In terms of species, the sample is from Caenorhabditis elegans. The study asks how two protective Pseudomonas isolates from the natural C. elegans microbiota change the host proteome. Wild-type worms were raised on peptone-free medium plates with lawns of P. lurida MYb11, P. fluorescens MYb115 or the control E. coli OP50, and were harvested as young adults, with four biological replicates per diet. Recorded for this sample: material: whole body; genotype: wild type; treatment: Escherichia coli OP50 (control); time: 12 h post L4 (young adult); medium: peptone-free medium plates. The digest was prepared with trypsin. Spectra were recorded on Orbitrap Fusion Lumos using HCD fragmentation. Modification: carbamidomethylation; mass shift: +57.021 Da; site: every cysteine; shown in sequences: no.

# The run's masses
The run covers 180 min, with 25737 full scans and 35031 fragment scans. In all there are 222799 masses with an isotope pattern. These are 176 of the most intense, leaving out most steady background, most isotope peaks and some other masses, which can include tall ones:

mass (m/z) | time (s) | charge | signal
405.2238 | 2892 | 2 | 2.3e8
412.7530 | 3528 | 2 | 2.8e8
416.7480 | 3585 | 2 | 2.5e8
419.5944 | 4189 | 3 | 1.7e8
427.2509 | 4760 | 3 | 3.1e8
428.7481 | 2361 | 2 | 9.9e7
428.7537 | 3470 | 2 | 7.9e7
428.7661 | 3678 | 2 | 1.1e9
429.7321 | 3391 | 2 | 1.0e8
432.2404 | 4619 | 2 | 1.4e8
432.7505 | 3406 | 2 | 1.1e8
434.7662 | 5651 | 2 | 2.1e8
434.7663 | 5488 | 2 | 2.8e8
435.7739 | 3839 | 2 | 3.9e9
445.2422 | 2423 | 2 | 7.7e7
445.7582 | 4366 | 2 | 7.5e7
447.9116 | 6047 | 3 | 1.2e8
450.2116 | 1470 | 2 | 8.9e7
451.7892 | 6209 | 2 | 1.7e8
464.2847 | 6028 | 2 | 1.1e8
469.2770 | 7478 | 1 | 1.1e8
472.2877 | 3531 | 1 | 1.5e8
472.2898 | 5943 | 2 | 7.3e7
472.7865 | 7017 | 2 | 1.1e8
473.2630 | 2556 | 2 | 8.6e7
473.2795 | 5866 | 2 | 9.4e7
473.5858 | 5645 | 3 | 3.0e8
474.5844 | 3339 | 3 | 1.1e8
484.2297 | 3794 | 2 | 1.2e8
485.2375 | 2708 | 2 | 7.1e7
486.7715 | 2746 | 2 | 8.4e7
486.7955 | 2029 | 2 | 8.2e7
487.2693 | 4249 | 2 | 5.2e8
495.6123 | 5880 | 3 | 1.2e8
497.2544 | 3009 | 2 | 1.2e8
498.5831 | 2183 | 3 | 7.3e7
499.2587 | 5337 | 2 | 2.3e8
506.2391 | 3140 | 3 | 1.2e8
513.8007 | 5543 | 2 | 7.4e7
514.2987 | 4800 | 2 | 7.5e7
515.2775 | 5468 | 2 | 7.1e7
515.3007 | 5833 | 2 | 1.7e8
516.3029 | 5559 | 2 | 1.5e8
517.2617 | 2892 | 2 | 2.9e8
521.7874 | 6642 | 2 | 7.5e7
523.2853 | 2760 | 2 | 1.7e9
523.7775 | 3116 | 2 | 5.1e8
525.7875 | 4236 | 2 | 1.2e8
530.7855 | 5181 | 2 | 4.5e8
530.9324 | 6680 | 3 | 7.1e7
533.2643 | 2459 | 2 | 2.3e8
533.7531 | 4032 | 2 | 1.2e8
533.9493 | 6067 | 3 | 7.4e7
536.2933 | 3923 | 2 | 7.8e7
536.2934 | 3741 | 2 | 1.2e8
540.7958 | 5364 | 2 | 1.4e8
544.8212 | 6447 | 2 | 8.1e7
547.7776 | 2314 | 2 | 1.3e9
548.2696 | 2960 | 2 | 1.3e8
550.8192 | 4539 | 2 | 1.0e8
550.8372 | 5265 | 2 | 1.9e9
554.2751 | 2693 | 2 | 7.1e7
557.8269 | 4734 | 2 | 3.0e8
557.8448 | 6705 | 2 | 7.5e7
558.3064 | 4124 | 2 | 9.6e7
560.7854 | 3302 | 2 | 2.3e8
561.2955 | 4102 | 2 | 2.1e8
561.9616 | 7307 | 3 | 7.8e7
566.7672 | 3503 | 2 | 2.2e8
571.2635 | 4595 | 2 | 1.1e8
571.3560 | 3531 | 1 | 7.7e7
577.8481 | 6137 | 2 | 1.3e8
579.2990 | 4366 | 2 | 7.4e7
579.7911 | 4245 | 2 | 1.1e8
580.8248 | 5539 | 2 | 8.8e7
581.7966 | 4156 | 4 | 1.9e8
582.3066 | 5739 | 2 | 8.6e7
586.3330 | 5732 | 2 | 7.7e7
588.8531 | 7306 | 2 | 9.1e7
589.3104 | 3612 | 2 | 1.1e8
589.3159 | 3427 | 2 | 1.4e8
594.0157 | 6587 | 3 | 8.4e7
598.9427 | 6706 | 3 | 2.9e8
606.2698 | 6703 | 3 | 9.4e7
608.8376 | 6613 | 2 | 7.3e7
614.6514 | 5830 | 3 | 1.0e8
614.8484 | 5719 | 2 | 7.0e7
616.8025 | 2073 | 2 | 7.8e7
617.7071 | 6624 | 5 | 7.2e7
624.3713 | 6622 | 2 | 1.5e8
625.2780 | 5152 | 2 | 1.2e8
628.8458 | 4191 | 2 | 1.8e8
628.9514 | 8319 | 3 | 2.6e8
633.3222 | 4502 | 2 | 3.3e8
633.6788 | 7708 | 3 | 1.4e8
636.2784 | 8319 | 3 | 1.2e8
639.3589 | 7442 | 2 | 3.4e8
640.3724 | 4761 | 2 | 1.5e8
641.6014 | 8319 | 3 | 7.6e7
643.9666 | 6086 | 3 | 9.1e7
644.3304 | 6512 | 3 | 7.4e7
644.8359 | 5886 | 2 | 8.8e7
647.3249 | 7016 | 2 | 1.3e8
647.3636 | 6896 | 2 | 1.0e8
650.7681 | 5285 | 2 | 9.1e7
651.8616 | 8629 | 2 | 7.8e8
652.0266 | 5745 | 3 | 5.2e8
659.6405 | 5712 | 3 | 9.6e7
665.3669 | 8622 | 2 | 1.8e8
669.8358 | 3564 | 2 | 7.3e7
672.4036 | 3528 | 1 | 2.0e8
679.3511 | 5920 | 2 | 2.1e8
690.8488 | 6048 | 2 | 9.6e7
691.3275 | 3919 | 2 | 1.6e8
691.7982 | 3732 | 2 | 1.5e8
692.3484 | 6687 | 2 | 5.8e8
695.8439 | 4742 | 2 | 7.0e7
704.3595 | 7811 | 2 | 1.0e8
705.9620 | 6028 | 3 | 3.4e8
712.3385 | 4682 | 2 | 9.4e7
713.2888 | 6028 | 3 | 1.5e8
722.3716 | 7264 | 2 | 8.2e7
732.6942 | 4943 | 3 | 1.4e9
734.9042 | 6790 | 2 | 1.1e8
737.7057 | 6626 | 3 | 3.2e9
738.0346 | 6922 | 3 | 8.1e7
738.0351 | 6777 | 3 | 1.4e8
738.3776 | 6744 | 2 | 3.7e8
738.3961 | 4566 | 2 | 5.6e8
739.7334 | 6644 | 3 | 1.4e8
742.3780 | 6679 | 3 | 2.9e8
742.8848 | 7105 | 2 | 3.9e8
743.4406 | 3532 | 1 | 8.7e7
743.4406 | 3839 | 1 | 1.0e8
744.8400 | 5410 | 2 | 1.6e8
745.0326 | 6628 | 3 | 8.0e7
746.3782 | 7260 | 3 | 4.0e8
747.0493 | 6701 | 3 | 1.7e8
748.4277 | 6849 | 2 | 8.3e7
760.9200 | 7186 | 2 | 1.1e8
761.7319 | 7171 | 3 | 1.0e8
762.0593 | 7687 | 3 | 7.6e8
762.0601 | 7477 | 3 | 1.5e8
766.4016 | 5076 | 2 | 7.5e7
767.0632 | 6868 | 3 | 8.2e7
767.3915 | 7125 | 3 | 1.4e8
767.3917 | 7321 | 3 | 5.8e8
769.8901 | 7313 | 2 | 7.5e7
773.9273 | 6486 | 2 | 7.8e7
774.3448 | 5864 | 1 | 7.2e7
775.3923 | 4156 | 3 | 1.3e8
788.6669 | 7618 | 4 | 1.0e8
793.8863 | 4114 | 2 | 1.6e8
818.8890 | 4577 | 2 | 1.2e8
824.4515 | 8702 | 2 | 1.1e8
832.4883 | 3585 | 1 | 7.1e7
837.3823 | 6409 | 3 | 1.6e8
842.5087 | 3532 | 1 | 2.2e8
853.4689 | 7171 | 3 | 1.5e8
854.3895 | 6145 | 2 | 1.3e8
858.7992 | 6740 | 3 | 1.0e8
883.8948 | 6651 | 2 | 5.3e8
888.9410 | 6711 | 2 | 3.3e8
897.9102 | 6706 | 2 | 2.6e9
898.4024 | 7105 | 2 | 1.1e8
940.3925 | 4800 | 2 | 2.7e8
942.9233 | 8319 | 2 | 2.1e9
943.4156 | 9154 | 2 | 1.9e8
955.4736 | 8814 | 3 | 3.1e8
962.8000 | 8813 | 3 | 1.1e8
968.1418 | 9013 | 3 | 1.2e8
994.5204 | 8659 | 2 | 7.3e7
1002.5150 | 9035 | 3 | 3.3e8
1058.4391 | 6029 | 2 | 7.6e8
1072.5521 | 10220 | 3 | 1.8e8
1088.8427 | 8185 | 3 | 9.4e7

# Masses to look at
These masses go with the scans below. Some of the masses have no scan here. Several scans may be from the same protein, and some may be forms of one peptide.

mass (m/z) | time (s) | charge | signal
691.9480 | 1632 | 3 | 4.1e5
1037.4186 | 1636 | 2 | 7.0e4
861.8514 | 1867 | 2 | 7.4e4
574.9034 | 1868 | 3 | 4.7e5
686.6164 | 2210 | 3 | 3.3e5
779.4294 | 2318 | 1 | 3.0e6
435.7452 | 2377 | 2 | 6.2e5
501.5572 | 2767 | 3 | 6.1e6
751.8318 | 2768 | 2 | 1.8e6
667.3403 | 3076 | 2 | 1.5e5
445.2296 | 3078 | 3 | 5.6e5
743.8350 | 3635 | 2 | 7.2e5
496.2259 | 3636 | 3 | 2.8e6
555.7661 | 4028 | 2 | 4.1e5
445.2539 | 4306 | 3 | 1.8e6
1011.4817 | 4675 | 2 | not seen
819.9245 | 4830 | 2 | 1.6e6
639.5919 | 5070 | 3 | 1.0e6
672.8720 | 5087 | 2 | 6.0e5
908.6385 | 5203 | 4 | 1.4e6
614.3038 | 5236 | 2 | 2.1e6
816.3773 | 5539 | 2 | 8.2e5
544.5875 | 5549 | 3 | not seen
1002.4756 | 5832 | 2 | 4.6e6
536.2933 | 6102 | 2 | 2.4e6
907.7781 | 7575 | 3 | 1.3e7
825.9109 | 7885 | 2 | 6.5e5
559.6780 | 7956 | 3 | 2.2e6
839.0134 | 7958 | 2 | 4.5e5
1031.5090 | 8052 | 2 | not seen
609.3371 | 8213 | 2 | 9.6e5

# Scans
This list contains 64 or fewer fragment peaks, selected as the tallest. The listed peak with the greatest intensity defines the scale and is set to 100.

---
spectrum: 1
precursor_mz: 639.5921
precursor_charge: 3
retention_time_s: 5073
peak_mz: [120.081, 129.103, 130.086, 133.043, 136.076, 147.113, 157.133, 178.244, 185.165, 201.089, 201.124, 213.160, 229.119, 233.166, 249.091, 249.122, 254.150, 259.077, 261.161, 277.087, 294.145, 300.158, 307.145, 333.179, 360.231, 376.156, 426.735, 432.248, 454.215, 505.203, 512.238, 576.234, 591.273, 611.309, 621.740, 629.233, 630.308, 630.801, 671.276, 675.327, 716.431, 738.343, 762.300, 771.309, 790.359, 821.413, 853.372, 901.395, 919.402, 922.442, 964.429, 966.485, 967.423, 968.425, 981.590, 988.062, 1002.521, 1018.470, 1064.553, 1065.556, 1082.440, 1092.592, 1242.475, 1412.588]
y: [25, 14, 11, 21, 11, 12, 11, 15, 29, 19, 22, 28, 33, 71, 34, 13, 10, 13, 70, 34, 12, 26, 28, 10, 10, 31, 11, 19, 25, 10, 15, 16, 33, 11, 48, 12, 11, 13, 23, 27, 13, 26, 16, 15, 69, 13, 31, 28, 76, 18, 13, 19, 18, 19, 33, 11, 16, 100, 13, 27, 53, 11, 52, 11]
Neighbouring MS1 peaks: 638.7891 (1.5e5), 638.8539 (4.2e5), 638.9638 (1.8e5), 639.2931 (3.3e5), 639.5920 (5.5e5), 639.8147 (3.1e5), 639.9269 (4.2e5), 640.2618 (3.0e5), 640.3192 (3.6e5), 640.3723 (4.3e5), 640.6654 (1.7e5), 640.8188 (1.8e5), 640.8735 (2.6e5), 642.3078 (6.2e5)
Putative peptide: M[Oxidation]EVEAVCN[Deamidated]NDFHFCK - 90% / M[Oxidation]EVEAVCNN[Deamidated]DFHFCK - 5%
Localization is not certain.
Interpreted peaks for the leading candidate:
m/z 147.113: y1+
m/z 307.145: y2+
m/z 454.215: y3+
m/z 591.273: y4+
m/z 738.343: y5+
m/z 853.372: y6+
m/z 967.423: y7+
m/z 1082.440: y8+
m/z 1242.475: y9+
m/z 621.740: y9++
m/z 671.276: y10++
m/z 1412.588: y11+
m/z 771.309: y12++
m/z 277.087: b2+
m/z 376.156: b3+
m/z 505.203: b4+
m/z 576.234: b5+
m/z 129.103: y1-H2O+
m/z 130.086: y1-NH3+
m/z 259.077: b2-H2O+
m/z 512.238: b5-CH4SO+
m/z 611.309: b6-CH4SO+
m/z 249.091: a2+
m/z 300.158: internal-VEA
m/z 120.081: imm. F
m/z 133.043: imm. C(cam)
m/z 968.425: y7+ iso1

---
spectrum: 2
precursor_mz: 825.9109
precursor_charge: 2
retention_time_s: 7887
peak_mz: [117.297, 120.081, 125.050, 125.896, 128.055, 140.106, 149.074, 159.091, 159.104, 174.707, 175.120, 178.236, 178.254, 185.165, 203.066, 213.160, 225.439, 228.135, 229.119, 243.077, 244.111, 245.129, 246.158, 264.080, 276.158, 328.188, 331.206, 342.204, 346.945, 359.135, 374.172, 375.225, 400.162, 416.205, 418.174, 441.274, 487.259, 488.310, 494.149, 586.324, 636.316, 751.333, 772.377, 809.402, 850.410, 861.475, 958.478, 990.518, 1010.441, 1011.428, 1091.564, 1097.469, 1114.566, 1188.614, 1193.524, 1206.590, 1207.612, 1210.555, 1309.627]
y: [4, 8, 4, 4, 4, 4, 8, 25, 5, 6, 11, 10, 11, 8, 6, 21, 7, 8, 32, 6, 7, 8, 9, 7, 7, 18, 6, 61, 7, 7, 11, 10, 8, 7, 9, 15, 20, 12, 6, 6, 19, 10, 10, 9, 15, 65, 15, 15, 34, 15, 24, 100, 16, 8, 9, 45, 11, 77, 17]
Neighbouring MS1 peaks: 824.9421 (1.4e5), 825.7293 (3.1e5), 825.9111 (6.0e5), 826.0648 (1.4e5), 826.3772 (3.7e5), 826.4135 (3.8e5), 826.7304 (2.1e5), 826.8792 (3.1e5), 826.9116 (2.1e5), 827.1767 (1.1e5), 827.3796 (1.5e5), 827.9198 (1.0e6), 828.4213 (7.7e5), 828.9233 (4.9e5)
Putative peptide: IDLVLSCVDNFEAR - 99%
Interpreted peaks:
m/z 175.120: y1+
m/z 246.158: y2+
m/z 636.316: y5+
m/z 751.333: y6+
m/z 850.410: y7+
m/z 1010.441: y8+
m/z 1097.469: y9+
m/z 1210.555: y10+
m/z 1309.627: y11+
m/z 229.119: b2+
m/z 342.204: b3+
m/z 441.274: b4+
m/z 1193.524: y10-NH3+
m/z 185.165: internal-LV-CO
m/z 213.160: internal-LV
m/z 328.188: internal-DLV
m/z 120.081: imm. F

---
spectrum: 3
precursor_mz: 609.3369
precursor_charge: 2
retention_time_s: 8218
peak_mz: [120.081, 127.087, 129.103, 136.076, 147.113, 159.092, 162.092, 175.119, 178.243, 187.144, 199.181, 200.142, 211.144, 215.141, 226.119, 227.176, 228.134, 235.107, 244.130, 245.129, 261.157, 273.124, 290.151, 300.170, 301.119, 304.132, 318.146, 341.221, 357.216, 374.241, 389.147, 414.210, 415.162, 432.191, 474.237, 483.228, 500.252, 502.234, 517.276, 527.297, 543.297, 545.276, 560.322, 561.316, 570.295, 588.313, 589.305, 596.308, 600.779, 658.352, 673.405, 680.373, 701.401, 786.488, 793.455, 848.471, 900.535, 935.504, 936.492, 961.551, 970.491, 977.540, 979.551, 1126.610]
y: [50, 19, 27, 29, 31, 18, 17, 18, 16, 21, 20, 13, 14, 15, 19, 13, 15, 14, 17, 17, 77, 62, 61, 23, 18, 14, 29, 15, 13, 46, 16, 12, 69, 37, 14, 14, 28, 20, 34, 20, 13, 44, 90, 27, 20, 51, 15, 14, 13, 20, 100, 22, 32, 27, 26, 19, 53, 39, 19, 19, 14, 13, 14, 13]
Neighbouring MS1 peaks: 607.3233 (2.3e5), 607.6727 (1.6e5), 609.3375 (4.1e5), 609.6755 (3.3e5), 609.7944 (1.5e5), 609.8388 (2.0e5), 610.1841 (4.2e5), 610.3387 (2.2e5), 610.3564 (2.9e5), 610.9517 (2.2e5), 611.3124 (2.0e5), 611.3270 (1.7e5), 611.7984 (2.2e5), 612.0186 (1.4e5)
Putative peptide: [Delta:H(2)C(2)]-QYNIIWLNK - 90%
Interpreted peaks:
m/z 147.113: y1+
m/z 261.157: y2+
m/z 374.241: y3+
m/z 560.322: y4+
m/z 673.405: y5+
m/z 786.488: y6+
m/z 900.535: y7+
m/z 318.146: b2+
m/z 432.191: b3+
m/z 545.276: b4+
m/z 658.352: b5+
m/z 129.103: y1-H2O+
m/z 244.130: y2-NH3+
m/z 357.216: y3-NH3+
m/z 543.297: y4-NH3+
m/z 301.119: b2-NH3+
m/z 415.162: b3-NH3+
m/z 127.087: a1+
m/z 290.151: a2+
m/z 517.276: a4+
m/z 199.181: internal-II-CO
m/z 200.142: internal-NI-CO
m/z 227.176: internal-II
m/z 228.134: internal-NI
m/z 300.170: internal-IW
m/z 341.221: internal-NII
m/z 527.297: internal-NIIW
m/z 136.076: imm. Y
m/z 159.092: imm. W

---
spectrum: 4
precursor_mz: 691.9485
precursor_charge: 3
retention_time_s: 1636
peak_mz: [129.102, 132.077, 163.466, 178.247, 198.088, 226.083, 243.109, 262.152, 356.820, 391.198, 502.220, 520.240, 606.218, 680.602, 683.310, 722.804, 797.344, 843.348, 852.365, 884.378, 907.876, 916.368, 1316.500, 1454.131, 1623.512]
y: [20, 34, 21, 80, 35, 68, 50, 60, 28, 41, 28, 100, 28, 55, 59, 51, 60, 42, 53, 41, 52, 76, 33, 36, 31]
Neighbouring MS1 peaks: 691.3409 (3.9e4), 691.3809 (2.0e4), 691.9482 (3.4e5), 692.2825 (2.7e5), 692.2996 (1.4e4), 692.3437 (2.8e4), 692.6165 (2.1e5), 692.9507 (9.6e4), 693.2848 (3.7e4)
Putative peptide: NQEEEKDQEM[Oxidation]NYEESR - 99%
Interpreted peaks:
m/z 262.152: y2+
m/z 391.198: y3+
m/z 520.240: y4+
m/z 683.310: y5+
m/z 797.344: y6+
m/z 1316.500: y10+
m/z 722.804: y11++
m/z 916.368: y14++
m/z 243.109: b2+
m/z 502.220: y4-H2O+
m/z 843.348: y13-NH3++
m/z 226.083: b2-NH3+

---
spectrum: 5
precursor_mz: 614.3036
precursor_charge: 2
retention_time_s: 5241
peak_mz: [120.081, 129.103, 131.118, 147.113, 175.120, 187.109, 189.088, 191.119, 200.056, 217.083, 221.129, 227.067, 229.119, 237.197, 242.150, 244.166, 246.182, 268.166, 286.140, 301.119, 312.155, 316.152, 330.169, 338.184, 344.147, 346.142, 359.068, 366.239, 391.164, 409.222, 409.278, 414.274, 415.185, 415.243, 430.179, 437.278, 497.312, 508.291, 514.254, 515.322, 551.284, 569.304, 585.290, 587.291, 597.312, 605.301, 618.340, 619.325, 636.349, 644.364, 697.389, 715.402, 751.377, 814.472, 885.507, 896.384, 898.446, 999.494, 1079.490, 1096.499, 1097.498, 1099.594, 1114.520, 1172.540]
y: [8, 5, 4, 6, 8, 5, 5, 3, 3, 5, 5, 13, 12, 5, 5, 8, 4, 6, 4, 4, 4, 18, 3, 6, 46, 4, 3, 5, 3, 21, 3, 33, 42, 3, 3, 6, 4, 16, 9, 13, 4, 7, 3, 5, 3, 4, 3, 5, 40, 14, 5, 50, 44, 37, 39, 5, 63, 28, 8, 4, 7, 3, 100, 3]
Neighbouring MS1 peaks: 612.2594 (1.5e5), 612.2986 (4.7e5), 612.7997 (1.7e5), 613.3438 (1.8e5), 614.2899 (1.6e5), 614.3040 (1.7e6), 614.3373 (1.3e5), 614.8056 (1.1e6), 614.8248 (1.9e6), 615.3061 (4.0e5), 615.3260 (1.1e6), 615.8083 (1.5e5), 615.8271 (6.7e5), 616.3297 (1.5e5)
Putative peptide: IN[Deamidated]TFDQVAYR - 99%
Interpreted peaks:
m/z 175.120: y1+
m/z 338.184: y2+
m/z 409.222: y3+
m/z 508.291: y4+
m/z 636.349: y5+
m/z 751.377: y6+
m/z 898.446: y7+
m/z 999.494: y8+
m/z 1114.520: y9+
m/z 229.119: b2+
m/z 330.169: b3+
m/z 619.325: y5-NH3+
m/z 1097.498: y9-NH3+
m/z 312.155: b3-H2O+
m/z 605.301: p-H2O++
m/z 189.088: internal-N[Deamidated]T-CO
m/z 217.083: internal-N[Deamidated]T
m/z 391.164: internal-FDQ
m/z 120.081: imm. F

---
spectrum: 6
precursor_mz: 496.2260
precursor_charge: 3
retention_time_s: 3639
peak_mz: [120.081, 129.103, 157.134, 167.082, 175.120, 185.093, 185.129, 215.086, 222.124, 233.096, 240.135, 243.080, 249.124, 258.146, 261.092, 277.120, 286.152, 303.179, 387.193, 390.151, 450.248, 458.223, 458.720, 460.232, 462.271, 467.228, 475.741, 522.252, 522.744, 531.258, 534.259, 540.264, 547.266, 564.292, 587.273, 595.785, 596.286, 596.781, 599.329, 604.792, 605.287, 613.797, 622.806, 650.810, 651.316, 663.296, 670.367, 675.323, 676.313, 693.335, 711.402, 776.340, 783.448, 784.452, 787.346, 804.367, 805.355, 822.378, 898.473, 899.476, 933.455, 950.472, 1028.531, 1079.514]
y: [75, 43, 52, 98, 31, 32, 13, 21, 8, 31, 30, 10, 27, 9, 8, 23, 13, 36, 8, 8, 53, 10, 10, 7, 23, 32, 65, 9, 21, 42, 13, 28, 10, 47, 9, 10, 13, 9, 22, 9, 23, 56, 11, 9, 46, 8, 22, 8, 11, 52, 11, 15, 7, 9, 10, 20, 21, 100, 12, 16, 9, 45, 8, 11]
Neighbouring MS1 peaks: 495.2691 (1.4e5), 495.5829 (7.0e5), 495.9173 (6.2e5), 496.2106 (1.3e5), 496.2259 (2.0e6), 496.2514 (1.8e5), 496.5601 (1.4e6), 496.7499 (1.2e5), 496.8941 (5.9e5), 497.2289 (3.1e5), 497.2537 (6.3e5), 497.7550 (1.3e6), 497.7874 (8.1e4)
Putative peptide: EMFEKEENFQR - 99%
Interpreted peaks:
m/z 175.120: y1+
m/z 303.179: y2+
m/z 450.248: y3+
m/z 564.292: y4+
m/z 693.335: y5+
m/z 822.378: y6+
m/z 950.472: y7+
m/z 475.741: y7++
m/z 1079.514: y8+
m/z 540.264: y8++
m/z 613.797: y9++
m/z 261.092: b2+
m/z 286.152: y2-NH3+
m/z 547.266: y4-NH3+
m/z 675.323: y5-H2O+
m/z 676.313: y5-NH3+
m/z 804.367: y6-H2O+
m/z 805.355: y6-NH3+
m/z 933.455: y7-NH3+
m/z 467.228: y7-NH3++
m/z 531.258: y8-H2O++
m/z 604.792: y9-H2O++
m/z 605.287: y9-NH3++
m/z 243.080: b2-H2O+
m/z 390.151: b3-H2O+
m/z 776.340: b6-H2O+
m/z 233.096: a2+
m/z 240.135: internal-EK-H2O
m/z 249.124: internal-FE-CO
m/z 258.146: internal-EK
m/z 277.120: internal-FE
m/z 534.259: internal-FEKE
m/z 120.081: imm. F
Probably co-isolated: AIGSEEDLAHSSIR, charge 3, m/z 495.58; its peaks: b2+ 185.129, y4+ 462.271, b6+ 587.273, y5+ 599.329, y6+ 670.367, y7+ 783.448, y8+ 898.473

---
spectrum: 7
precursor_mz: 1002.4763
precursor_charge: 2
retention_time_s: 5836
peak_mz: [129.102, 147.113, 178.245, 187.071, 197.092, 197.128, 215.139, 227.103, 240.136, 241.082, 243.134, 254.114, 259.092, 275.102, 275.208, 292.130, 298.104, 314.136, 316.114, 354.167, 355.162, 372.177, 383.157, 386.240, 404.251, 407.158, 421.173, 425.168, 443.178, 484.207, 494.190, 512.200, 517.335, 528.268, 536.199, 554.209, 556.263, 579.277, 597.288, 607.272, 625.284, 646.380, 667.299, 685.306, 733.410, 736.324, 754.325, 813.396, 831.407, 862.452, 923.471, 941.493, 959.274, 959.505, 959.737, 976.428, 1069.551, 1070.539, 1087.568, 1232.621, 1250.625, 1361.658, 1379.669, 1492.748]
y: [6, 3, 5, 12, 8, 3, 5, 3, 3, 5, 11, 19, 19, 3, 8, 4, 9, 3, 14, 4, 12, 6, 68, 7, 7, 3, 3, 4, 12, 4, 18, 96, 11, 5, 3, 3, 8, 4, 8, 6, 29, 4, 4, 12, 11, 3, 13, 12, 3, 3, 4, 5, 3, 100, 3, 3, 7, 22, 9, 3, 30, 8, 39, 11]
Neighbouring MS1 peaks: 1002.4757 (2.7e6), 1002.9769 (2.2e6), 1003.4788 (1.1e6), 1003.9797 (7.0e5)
Putative peptide: VN[Ammonia-loss]GEEIEYQPESEIEKK - 75%
Interpreted peaks:
m/z 147.113: y1+
m/z 275.208: y2+
m/z 404.251: y3+
m/z 517.335: y4+
m/z 646.380: y5+
m/z 733.410: y6+
m/z 862.452: y7+
m/z 959.505: y8+
m/z 1087.568: y9+
m/z 1250.625: y10+
m/z 1379.669: y11+
m/z 1492.748: y12+
m/z 197.092: b2+
m/z 254.114: b3+
m/z 383.157: b4+
m/z 512.200: b5+
m/z 625.284: b6+
m/z 754.325: b7+
m/z 129.102: y1-H2O+
m/z 386.240: y3-H2O+
m/z 941.493: y8-H2O+
m/z 1069.551: y9-H2O+
m/z 1070.539: y9-NH3+
m/z 1232.621: y10-H2O+
m/z 1361.658: y11-H2O+
m/z 494.190: b5-H2O+
m/z 607.272: b6-H2O+
m/z 355.162: a4+
m/z 484.207: a5+
m/z 597.288: a6+
m/z 187.071: internal-GE
m/z 215.139: internal-EI-CO
m/z 227.103: internal-PE
m/z 241.082: internal-EE-H2O
m/z 243.134: internal-EI
m/z 259.092: internal-EE
m/z 292.130: internal-YQ
m/z 298.104: internal-GEE-H2O
m/z 314.136: internal-PES
m/z 316.114: internal-GEE
m/z 354.167: internal-EEI-H2O
m/z 372.177: internal-EEI
m/z 421.173: internal-EYQ
m/z 443.178: internal-PESE
m/z 556.263: internal-PESEI
m/z 685.306: internal-PESEIE

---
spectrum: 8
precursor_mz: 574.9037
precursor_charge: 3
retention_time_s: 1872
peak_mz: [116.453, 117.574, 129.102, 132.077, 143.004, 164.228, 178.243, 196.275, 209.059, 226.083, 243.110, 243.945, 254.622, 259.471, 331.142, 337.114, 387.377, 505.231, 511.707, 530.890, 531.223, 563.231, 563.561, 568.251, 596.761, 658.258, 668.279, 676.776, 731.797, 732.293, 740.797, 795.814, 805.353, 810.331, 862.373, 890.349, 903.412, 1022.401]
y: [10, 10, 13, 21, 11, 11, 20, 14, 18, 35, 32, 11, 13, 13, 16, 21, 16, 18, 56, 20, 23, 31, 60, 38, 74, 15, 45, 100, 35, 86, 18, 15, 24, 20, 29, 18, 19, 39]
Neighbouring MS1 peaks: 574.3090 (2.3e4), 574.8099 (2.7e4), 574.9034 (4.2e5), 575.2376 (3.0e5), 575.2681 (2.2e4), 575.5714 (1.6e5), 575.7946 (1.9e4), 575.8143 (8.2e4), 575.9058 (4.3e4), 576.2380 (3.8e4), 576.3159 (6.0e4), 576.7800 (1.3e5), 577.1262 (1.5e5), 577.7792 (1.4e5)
Putative peptide: NQQCGLCGHYDNEK - 99%
Interpreted peaks:
m/z 505.231: y4+
m/z 805.353: y6+
m/z 862.373: y7+
m/z 1022.401: y8+
m/z 511.707: y8++
m/z 568.251: y9++
m/z 596.761: y10++
m/z 676.776: y11++
m/z 740.797: y12++
m/z 243.110: b2+
m/z 129.102: y1-H2O+
m/z 731.797: y12-H2O++
m/z 732.293: y12-NH3++
m/z 226.083: b2-NH3+
m/z 658.258: b11-H2O++

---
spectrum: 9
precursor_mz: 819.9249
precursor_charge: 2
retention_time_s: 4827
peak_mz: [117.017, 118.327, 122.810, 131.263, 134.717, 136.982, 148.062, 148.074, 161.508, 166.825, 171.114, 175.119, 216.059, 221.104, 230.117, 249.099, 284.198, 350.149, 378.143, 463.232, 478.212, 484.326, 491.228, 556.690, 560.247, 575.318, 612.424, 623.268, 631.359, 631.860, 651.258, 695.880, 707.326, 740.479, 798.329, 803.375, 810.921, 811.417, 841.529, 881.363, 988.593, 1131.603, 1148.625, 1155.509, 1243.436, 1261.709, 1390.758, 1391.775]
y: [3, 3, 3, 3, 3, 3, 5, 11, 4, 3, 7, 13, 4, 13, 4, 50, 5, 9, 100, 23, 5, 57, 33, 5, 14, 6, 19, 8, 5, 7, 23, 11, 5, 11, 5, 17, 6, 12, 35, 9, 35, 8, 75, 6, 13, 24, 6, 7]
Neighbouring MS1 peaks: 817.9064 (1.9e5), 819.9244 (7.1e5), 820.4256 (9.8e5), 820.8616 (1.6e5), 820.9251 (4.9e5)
Putative peptide: [Gln->pyro-Glu]-QHEICFTQKPVLR - 99%
Interpreted peaks:
m/z 175.119: y1+
m/z 484.326: y4+
m/z 612.424: y5+
m/z 740.479: y6+
m/z 841.529: y7+
m/z 988.593: y8+
m/z 1148.625: y9+
m/z 1261.709: y10+
m/z 631.359: y10++
m/z 1390.758: y11+
m/z 695.880: y11++
m/z 249.099: b2+
m/z 378.143: b3+
m/z 491.228: b4+
m/z 651.258: b5+
m/z 798.329: b6+
m/z 1131.603: y9-NH3+
m/z 881.363: b7-H2O+
m/z 221.104: a2+
m/z 350.149: a3+
m/z 463.232: a4+
m/z 810.921: p-H2O++
m/z 811.417: p-NH3++
m/z 631.860: y10++ iso1

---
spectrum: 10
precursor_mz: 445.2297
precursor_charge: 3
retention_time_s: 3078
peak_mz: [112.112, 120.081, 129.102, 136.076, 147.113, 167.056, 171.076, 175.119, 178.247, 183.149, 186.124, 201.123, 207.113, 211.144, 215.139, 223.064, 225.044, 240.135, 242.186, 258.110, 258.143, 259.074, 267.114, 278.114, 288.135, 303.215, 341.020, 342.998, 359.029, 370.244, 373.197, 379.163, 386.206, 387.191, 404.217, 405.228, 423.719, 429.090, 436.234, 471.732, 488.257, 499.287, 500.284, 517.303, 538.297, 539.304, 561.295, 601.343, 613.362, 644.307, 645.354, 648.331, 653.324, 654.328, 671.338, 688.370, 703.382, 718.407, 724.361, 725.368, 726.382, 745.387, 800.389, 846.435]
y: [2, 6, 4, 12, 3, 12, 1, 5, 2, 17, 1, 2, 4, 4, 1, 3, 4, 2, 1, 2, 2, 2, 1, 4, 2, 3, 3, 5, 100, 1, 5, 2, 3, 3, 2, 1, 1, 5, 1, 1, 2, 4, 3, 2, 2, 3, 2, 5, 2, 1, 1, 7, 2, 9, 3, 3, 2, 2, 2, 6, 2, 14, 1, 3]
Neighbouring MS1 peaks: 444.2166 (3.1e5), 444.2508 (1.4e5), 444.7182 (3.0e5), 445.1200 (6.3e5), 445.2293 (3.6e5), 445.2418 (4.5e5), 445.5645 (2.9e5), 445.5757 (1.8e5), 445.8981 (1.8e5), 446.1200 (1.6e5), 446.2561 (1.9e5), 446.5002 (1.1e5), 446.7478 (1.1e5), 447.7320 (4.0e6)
Putative peptide: [Delta:H(2)C(2)]-AIYNTPSEEKR - 85%
Interpreted peaks:
m/z 175.119: y1+
m/z 303.215: y2+
m/z 561.295: y4+
m/z 648.331: y5+
m/z 745.387: y6+
m/z 373.197: y6++
m/z 846.435: y7+
m/z 423.719: y7++
m/z 211.144: b2+
m/z 488.257: b4+
m/z 471.732: y8-H2O++
m/z 183.149: a2+
m/z 379.163: internal-YNT
m/z 387.191: internal-EEK
m/z 136.076: imm. Y

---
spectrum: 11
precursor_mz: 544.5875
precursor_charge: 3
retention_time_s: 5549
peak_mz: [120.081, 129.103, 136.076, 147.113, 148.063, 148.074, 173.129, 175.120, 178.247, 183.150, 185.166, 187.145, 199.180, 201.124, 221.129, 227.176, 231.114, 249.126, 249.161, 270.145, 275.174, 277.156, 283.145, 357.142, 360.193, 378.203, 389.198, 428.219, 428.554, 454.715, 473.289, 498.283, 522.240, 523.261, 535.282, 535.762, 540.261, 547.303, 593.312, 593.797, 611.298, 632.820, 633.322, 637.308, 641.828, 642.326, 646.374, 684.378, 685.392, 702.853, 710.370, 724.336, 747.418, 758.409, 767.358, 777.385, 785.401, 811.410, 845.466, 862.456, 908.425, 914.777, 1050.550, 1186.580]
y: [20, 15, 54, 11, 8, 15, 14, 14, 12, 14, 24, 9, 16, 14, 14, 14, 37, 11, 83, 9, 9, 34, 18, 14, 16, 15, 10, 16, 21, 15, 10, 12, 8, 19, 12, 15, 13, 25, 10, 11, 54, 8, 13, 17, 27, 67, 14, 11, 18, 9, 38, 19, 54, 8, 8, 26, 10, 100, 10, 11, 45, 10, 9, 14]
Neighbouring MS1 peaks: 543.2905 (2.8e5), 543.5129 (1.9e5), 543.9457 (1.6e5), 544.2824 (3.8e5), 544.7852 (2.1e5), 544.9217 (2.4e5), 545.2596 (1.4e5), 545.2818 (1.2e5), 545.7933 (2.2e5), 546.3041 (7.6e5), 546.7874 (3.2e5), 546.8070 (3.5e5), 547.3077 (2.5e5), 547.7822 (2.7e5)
Putative peptide: TSVYCLPSSNSW[Trp->Kynurenin]AR - 40%
Interpreted peaks:
m/z 175.120: y1+
m/z 523.261: y4+
m/z 637.308: y5+
m/z 454.715: y8++
m/z 724.336: b6+
m/z 908.425: b8+
m/z 270.145: b3-H2O+
m/z 136.076: imm. Y

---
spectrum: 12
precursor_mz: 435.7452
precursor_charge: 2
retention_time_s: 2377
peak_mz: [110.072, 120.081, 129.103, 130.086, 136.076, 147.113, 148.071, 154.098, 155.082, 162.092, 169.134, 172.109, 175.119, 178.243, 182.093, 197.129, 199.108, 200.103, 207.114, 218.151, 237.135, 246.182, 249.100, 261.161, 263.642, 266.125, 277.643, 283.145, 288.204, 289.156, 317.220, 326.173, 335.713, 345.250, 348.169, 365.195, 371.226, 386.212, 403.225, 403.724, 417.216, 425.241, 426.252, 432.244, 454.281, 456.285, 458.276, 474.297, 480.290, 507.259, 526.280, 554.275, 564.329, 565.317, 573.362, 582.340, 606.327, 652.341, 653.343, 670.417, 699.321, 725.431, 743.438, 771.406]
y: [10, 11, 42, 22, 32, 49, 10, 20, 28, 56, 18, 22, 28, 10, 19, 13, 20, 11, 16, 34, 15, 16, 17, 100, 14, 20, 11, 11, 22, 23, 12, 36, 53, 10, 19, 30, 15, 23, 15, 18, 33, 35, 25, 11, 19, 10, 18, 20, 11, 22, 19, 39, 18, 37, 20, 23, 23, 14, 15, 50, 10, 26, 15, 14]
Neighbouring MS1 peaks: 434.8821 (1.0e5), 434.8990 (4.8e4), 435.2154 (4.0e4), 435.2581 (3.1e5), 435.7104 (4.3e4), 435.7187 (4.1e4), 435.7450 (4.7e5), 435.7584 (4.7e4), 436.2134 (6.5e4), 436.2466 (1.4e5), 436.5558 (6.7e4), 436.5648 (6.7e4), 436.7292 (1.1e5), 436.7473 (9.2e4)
Putative peptide: no confident match

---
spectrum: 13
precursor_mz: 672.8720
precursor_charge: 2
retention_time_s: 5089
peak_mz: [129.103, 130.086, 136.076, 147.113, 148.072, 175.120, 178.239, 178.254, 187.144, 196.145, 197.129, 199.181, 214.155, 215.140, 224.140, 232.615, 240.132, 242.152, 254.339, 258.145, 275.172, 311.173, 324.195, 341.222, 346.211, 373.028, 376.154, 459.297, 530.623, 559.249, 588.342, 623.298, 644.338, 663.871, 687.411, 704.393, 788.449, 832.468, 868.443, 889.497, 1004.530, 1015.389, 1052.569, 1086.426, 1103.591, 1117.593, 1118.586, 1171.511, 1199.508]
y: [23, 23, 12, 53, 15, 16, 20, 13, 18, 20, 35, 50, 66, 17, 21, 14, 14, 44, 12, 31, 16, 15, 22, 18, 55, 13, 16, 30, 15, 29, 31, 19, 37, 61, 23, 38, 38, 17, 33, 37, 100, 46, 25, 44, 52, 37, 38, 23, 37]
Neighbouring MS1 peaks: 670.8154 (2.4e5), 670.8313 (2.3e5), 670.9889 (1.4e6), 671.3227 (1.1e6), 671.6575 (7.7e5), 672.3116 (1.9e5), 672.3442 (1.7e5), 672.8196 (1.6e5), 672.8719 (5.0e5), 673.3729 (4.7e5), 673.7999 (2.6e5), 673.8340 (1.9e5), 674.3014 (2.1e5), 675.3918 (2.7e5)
Putative peptide: QLVDTTVEIAQK - 99%
Interpreted peaks:
m/z 147.113: y1+
m/z 275.172: y2+
m/z 346.211: y3+
m/z 459.297: y4+
m/z 588.342: y5+
m/z 687.411: y6+
m/z 788.449: y7+
m/z 889.497: y8+
m/z 1004.530: y9+
m/z 1103.591: y10+
m/z 242.152: b2+
m/z 341.222: b3+
m/z 129.103: y1-H2O+
m/z 130.086: y1-NH3+
m/z 258.145: y2-NH3+
m/z 224.140: b2-H2O+
m/z 324.195: b3-NH3+
m/z 868.443: b8-H2O+
m/z 1052.569: b10-H2O+
m/z 214.155: a2+
m/z 663.871: p-H2O++

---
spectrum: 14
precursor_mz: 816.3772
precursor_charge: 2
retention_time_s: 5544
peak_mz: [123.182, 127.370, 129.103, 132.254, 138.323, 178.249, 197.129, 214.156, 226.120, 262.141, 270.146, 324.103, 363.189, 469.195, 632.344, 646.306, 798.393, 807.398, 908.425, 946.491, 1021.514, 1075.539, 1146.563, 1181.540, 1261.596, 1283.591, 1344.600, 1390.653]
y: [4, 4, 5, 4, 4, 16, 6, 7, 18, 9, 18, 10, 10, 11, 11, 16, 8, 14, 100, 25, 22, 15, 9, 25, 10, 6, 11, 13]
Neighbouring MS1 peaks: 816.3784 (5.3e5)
Putative peptide: TSVYCLPSSNSW[Trp->Kynurenin]AR - 35%
Interpreted peaks:
m/z 1021.514: y9+
m/z 1181.540: y10+
m/z 1344.600: y11+
m/z 908.425: b8+
m/z 270.146: b3-H2O+
m/z 324.103: internal-YC

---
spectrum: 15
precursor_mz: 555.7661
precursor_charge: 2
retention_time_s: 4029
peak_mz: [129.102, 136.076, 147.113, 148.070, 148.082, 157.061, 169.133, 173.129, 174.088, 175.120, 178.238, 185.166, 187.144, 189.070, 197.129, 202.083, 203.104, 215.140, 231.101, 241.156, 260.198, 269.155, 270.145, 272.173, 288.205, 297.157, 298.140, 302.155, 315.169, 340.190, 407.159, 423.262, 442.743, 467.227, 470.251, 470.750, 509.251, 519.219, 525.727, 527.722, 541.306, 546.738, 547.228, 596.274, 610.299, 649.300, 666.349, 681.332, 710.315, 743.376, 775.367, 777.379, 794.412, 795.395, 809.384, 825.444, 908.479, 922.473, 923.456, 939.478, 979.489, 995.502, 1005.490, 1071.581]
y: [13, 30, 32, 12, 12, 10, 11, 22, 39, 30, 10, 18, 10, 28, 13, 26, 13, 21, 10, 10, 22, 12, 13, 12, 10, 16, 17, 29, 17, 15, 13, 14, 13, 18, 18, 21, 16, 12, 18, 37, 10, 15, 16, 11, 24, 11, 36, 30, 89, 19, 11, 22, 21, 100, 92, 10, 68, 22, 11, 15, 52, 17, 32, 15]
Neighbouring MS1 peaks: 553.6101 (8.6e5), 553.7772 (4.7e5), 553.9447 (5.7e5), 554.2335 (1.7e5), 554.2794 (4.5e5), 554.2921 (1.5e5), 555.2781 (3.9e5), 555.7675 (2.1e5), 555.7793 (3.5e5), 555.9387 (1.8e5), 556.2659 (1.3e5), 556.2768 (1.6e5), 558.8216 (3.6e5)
Putative peptide: MGIVNEYER - 99%
Interpreted peaks:
m/z 175.120: y1+
m/z 467.227: y3+
m/z 596.274: y4+
m/z 710.315: y5+
m/z 809.384: y6+
m/z 922.473: y7+
m/z 979.489: y8+
m/z 189.070: b2+
m/z 302.155: b3+
m/z 407.159: internal-NEY
m/z 136.076: imm. Y
Probably co-isolated: NSLENEYLK, charge 2, m/z 555.28; its peaks: y1+ 147.113, b2+ 202.083, y2+ 260.198, b3+ 315.169, y3+ 423.262, y5+ 666.349, y6+ 795.395, y7+ 908.479

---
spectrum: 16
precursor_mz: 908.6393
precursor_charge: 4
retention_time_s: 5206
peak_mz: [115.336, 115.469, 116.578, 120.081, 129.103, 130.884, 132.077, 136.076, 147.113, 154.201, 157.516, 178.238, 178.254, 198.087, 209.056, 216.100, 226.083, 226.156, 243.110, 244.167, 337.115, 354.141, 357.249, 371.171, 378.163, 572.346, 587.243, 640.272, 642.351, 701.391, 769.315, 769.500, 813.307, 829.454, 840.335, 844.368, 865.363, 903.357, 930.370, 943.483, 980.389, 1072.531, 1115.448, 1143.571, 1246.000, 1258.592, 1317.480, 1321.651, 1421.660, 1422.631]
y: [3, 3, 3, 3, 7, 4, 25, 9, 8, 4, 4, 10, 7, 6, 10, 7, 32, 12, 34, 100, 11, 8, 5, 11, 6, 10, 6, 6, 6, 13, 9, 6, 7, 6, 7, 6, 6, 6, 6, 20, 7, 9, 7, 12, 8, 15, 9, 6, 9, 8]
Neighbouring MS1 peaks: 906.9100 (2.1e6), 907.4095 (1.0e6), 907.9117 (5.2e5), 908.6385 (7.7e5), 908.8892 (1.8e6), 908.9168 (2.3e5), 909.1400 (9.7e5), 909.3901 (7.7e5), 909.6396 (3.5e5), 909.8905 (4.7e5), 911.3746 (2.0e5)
Putative peptide: NQQCGLCGHYDNEKETEFYDAENQENTIPK - 90%
Interpreted peaks:
m/z 147.113: y1+
m/z 244.167: y2+
m/z 357.249: y3+
m/z 572.346: y5+
m/z 701.391: y6+
m/z 829.454: y7+
m/z 943.483: y8+
m/z 1072.531: y9+
m/z 1143.571: y10+
m/z 1258.592: y11+
m/z 1421.660: y12+
m/z 243.110: b2+
m/z 371.171: b3+
m/z 129.103: y1-H2O+
m/z 226.156: y2-H2O+
m/z 226.083: b2-NH3+
m/z 354.141: b3-NH3+
m/z 198.087: internal-NT-H2O
m/z 216.100: internal-NT
m/z 120.081: imm. F
m/z 136.076: imm. Y

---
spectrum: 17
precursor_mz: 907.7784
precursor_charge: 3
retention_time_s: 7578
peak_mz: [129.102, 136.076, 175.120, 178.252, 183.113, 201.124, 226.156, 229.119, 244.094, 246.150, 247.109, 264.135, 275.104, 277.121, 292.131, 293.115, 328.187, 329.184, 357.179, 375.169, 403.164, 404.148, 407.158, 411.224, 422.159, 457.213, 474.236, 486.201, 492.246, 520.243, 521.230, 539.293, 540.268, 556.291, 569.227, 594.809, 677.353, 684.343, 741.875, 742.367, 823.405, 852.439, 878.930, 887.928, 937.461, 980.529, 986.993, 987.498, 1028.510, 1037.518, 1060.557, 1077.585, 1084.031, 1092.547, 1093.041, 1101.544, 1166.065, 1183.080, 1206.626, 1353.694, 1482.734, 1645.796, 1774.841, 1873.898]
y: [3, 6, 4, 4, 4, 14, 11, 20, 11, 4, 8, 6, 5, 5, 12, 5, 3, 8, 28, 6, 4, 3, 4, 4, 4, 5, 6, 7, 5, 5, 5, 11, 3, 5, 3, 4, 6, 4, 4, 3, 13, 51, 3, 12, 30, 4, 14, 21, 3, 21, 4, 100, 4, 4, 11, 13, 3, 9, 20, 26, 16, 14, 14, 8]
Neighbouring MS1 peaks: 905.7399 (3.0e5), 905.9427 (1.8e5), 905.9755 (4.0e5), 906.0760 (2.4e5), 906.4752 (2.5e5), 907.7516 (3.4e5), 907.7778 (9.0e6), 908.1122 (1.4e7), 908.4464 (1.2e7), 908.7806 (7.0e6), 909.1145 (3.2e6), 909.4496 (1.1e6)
Putative peptide: LDQYQTVVEYEFEPKPAQYFAR - 99%
Interpreted peaks:
m/z 175.120: y1+
m/z 556.291: y4+
m/z 684.343: y5+
m/z 852.439: y7+
m/z 980.529: y8+
m/z 1077.585: y9+
m/z 539.293: y9++
m/z 1206.626: y10+
m/z 1353.694: y11+
m/z 677.353: y11++
m/z 1482.734: y12+
m/z 741.875: y12++
m/z 1645.796: y13+
m/z 823.405: y13++
m/z 1774.841: y14+
m/z 887.928: y14++
m/z 1873.898: y15+
m/z 937.461: y15++
m/z 986.993: y16++
m/z 1037.518: y17++
m/z 1101.544: y18++
m/z 1183.080: y19++
m/z 229.119: b2+
m/z 357.179: b3+
m/z 520.243: b4+
m/z 1060.557: y9-NH3+
m/z 594.809: y10-H2O++
m/z 878.930: y14-H2O++
m/z 1028.510: y17-H2O++
m/z 1092.547: y18-H2O++
m/z 1093.041: y18-NH3++
m/z 201.124: a2+
m/z 329.184: a3+
m/z 492.246: a4+
m/z 226.156: internal-PK
m/z 244.094: internal-DQ
m/z 264.135: internal-QY-CO
m/z 275.104: internal-EY-H2O
m/z 277.121: internal-EF
m/z 292.131: internal-QY
m/z 293.115: internal-EY
m/z 328.187: internal-VVE
m/z 404.148: internal-EYE-H2O
m/z 407.158: internal-DQY
m/z 422.159: internal-EYE
m/z 569.227: internal-EYEF
m/z 136.076: imm. Y
m/z 987.498: y16++ iso1

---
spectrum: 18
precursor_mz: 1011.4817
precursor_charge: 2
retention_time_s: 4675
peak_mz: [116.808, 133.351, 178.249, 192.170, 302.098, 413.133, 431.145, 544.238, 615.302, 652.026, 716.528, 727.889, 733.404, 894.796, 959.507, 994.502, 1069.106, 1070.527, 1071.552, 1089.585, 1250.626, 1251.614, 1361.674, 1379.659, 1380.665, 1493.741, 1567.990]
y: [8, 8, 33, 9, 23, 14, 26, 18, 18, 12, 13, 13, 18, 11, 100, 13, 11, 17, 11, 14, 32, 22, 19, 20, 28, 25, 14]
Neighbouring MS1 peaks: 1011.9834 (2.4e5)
Putative peptide: VN[Deamidated]GEEIEYQPESEIEKK - 65% / VNGEEIEYQ[Deamidated]PESEIEKK - 20%
Localization is not certain.
Interpreted peaks for the leading candidate:
m/z 733.404: y6+
m/z 959.507: y8+
m/z 1250.626: y10+
m/z 1379.659: y11+
m/z 1070.527: y9-NH3+
m/z 1361.674: y11-H2O+
m/z 302.098: internal-N[Deamidated]GE
m/z 1380.665: y11+ iso1

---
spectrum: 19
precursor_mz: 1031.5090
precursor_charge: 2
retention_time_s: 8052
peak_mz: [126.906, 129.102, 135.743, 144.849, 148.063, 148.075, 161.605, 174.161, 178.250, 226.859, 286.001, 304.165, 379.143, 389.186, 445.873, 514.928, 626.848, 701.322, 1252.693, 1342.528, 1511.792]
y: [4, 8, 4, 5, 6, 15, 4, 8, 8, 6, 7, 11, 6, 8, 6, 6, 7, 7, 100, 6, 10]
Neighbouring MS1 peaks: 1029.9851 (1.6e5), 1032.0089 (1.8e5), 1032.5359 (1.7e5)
Putative peptide: TACFACVPPLVVASGIDER - 60%
Interpreted peaks:
m/z 304.165: y2+
m/z 1252.693: y12+
m/z 626.848: y12++
m/z 1511.792: y14+
m/z 379.143: internal-ACF

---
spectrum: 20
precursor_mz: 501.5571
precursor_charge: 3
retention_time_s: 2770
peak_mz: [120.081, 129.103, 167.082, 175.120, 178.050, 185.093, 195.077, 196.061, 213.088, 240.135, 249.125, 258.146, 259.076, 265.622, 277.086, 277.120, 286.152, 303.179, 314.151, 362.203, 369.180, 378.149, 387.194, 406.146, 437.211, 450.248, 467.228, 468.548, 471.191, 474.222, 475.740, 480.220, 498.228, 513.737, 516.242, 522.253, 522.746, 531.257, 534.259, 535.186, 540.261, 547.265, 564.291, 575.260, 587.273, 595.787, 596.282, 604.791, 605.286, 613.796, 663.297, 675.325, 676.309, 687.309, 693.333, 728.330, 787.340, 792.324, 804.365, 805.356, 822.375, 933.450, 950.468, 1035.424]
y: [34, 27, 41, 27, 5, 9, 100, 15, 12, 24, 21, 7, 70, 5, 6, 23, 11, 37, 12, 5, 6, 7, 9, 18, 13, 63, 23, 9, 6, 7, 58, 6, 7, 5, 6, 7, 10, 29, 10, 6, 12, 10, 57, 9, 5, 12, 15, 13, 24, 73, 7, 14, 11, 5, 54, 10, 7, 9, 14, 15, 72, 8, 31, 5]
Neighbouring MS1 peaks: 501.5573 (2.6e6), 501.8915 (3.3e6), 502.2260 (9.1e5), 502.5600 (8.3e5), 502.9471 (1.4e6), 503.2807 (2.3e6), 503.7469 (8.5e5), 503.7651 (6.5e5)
Against scan 6, this peptide measures about 15.99 Da heavier. The peaks in common include scan 6's y3+, y4+, y5+, y6+, y7+, y7++, y8++ and y9++. Moved by the same mass: scan 6's b2+ to 277.086.
Putative peptide: EM[Oxidation]FEKEENFQR - 99%
Interpreted peaks:
m/z 175.120: y1+
m/z 303.179: y2+
m/z 450.248: y3+
m/z 564.291: y4+
m/z 693.333: y5+
m/z 822.375: y6+
m/z 950.468: y7+
m/z 475.740: y7++
m/z 540.261: y8++
m/z 613.796: y9++
m/z 687.309: y10++
m/z 277.086: b2+
m/z 286.152: y2-NH3+
m/z 547.265: y4-NH3+
m/z 675.325: y5-H2O+
m/z 676.309: y5-NH3+
m/z 804.365: y6-H2O+
m/z 805.356: y6-NH3+
m/z 933.450: y7-NH3+
m/z 467.228: y7-NH3++
m/z 531.257: y8-H2O++
m/z 604.791: y9-H2O++
m/z 605.286: y9-NH3++
m/z 213.088: b2-CH4SO+
m/z 259.076: b2-H2O+
m/z 406.146: b3-H2O+
m/z 535.186: b4-H2O+
m/z 792.324: b6-H2O+
m/z 240.135: internal-EK-H2O
m/z 249.125: internal-FE-CO
m/z 258.146: internal-EK
m/z 277.120: internal-FE
m/z 534.259: internal-FEKE
m/z 120.081: imm. F

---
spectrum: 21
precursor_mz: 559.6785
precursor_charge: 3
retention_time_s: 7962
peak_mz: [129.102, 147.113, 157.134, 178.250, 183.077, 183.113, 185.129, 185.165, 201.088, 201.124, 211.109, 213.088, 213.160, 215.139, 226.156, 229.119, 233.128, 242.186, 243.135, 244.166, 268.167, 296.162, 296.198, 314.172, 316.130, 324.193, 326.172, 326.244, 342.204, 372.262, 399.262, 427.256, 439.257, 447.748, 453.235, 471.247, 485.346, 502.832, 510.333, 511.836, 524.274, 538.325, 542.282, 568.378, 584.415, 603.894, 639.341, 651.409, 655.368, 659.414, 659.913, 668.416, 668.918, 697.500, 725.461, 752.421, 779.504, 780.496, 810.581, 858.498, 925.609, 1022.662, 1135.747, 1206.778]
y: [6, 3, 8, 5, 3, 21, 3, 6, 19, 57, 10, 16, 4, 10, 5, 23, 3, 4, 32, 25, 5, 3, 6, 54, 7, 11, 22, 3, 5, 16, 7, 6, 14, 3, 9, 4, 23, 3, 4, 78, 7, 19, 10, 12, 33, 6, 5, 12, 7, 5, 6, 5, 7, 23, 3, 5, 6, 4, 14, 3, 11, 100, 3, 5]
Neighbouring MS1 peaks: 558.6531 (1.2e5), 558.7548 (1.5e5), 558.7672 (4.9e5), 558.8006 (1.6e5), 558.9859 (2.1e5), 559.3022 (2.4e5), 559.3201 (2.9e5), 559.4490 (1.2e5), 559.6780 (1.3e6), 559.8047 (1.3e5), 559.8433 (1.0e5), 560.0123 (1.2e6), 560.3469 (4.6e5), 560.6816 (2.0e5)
Putative peptide: EVIEAIPDLLVIKPK - 99%
Interpreted peaks:
m/z 147.113: y1+
m/z 244.166: y2+
m/z 372.262: y3+
m/z 485.346: y4+
m/z 584.415: y5+
m/z 697.500: y6+
m/z 810.581: y7+
m/z 925.609: y8+
m/z 1022.662: y9+
m/z 511.836: y9++
m/z 1135.747: y10+
m/z 568.378: y10++
m/z 1206.778: y11+
m/z 603.894: y11++
m/z 668.416: y12++
m/z 229.119: b2+
m/z 342.204: b3+
m/z 471.247: b4+
m/z 542.282: b5+
m/z 655.368: b6+
m/z 752.421: b7+
m/z 129.102: y1-H2O+
m/z 226.156: y2-H2O+
m/z 502.832: y9-H2O++
m/z 659.414: y12-H2O++
m/z 211.109: b2-H2O+
m/z 324.193: b3-H2O+
m/z 453.235: b4-H2O+
m/z 524.274: b5-H2O+
m/z 201.124: a2+
m/z 157.134: internal-AI-CO
m/z 183.077: internal-EA-H2O
m/z 185.129: internal-AI
m/z 185.165: internal-VI-CO
m/z 201.088: internal-EA
m/z 213.088: internal-PD
m/z 213.160: internal-VI
m/z 215.139: internal-IE-CO
m/z 242.186: internal-IK
m/z 243.135: internal-IE
m/z 296.162: internal-IEA-H2O
m/z 314.172: internal-IEA
m/z 326.172: internal-IPD
m/z 326.244: internal-LLV
m/z 427.256: internal-IEAI
m/z 439.257: internal-IPDL
m/z 538.325: internal-PDLLV
m/z 651.409: internal-PDLLVI
m/z 659.913: y12-H2O++ iso1
m/z 668.918: y12++ iso1

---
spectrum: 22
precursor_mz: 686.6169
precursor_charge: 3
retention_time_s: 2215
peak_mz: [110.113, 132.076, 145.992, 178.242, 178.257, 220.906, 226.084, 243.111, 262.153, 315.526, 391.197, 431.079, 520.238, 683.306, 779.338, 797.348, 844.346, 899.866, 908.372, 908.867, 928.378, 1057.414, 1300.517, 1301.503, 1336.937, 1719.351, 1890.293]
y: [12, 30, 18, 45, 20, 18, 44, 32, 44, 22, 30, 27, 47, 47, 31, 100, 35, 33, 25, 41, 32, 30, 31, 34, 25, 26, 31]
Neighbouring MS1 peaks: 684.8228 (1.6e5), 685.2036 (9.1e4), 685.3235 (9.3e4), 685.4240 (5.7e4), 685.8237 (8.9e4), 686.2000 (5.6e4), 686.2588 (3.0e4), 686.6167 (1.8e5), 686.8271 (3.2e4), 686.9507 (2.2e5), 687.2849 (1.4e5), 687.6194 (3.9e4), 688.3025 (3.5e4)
Compared with scan 4, this peptide measures about 15.99 Da lighter. The peaks in common include scan 4's b2+, y2+, y3+, y4+, y5+ and y6+. Shifted by that mass, divided by the ion's charge: scan 4's y10+ to 1300.517, y14++ to 908.372.
Putative peptide: NQEEEKDQEMNYEESR - 99%
Interpreted peaks:
m/z 262.153: y2+
m/z 391.197: y3+
m/z 520.238: y4+
m/z 683.306: y5+
m/z 797.348: y6+
m/z 928.378: y7+
m/z 1300.517: y10+
m/z 779.338: y12++
m/z 908.372: y14++
m/z 243.111: b2+
m/z 899.866: y14-NH3++
m/z 226.084: b2-NH3+
m/z 908.867: y14++ iso1

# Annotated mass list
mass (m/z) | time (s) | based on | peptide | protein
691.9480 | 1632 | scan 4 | NQEEEKDQEM[Oxidation]NYEESR | vit-6
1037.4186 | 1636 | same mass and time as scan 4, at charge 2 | NQEEEKDQEM[Oxidation]NYEESR | vit-6
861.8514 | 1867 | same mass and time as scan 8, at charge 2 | NQQCGLCGHYDNEK | vit-6
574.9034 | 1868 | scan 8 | NQQCGLCGHYDNEK | vit-6
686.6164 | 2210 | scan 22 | NQEEEKDQEMNYEESR | vit-6
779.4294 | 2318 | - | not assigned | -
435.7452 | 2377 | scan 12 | not assigned | -
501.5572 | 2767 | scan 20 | EM[Oxidation]FEKEENFQR | vit-6
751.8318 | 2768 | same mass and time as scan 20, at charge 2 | EM[Oxidation]FEKEENFQR | vit-6
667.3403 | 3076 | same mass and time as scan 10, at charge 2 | [Delta:H(2)C(2)]-AIYNTPSEEKR | vit-6
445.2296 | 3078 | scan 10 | [Delta:H(2)C(2)]-AIYNTPSEEKR | vit-6
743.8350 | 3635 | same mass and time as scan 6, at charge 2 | EMFEKEENFQR | vit-6
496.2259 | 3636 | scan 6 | EMFEKEENFQR | vit-6
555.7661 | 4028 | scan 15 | MGIVNEYER | uba-5
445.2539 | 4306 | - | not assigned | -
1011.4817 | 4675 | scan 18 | VN[Deamidated]GEEIEYQPESEIEKK (site uncertain) | vit-6
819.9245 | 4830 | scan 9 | [Gln->pyro-Glu]-QHEICFTQKPVLR | vit-6
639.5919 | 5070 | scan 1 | M[Oxidation]EVEAVCN[Deamidated]NDFHFCK (site uncertain) | vit-6
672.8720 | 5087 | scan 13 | QLVDTTVEIAQK | sftb-1
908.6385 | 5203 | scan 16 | NQQCGLCGHYDNEKETEFYDAENQENTIPK | vit-6
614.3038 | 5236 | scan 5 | IN[Deamidated]TFDQVAYR | vit-6
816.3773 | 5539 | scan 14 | TSVYCLPSSNSW[Trp->Kynurenin]AR (only a guess) | vit-6, if the peptide is right
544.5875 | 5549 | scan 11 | TSVYCLPSSNSW[Trp->Kynurenin]AR (only a guess) | vit-6, if the peptide is right
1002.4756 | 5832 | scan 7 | VN[Ammonia-loss]GEEIEYQPESEIEKK (uncertain) | vit-6, if the peptide is right
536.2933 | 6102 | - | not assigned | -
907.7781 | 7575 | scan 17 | LDQYQTVVEYEFEPKPAQYFAR | vit-6
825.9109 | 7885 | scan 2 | IDLVLSCVDNFEAR | uba-5
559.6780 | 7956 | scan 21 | EVIEAIPDLLVIKPK | rml-3
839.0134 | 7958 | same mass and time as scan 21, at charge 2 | EVIEAIPDLLVIKPK | rml-3
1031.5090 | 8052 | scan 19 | TACFACVPPLVVASGIDER (uncertain) | uba-5, if the peptide is right
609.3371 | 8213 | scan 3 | [Delta:H(2)C(2)]-QYNIIWLNK | vit-6

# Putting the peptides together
- Scans 1, 3, 4, 5, 6, 8, 9, 10, 16, 17, 18, 20 and 22: 11 peptides of Vitellogenin-6 (vit-6, P18948). These scans cover residues 959-969, 1126-1140, 1221-1242, 1349-1358, 1419-1444, 1473-1502, 1519-1529, 1533-1548 and 1565-1577 of its 1651 residues. Scans 7, 11 and 14 may belong here too.
- Scans 2 and 15: 2 peptides of Ubiquitin-like modifier-activating enzyme 5 (uba-5, P91430). These scans cover residues 73-81 and 185-198 of its 419 residues. Scan 19 may belong here too.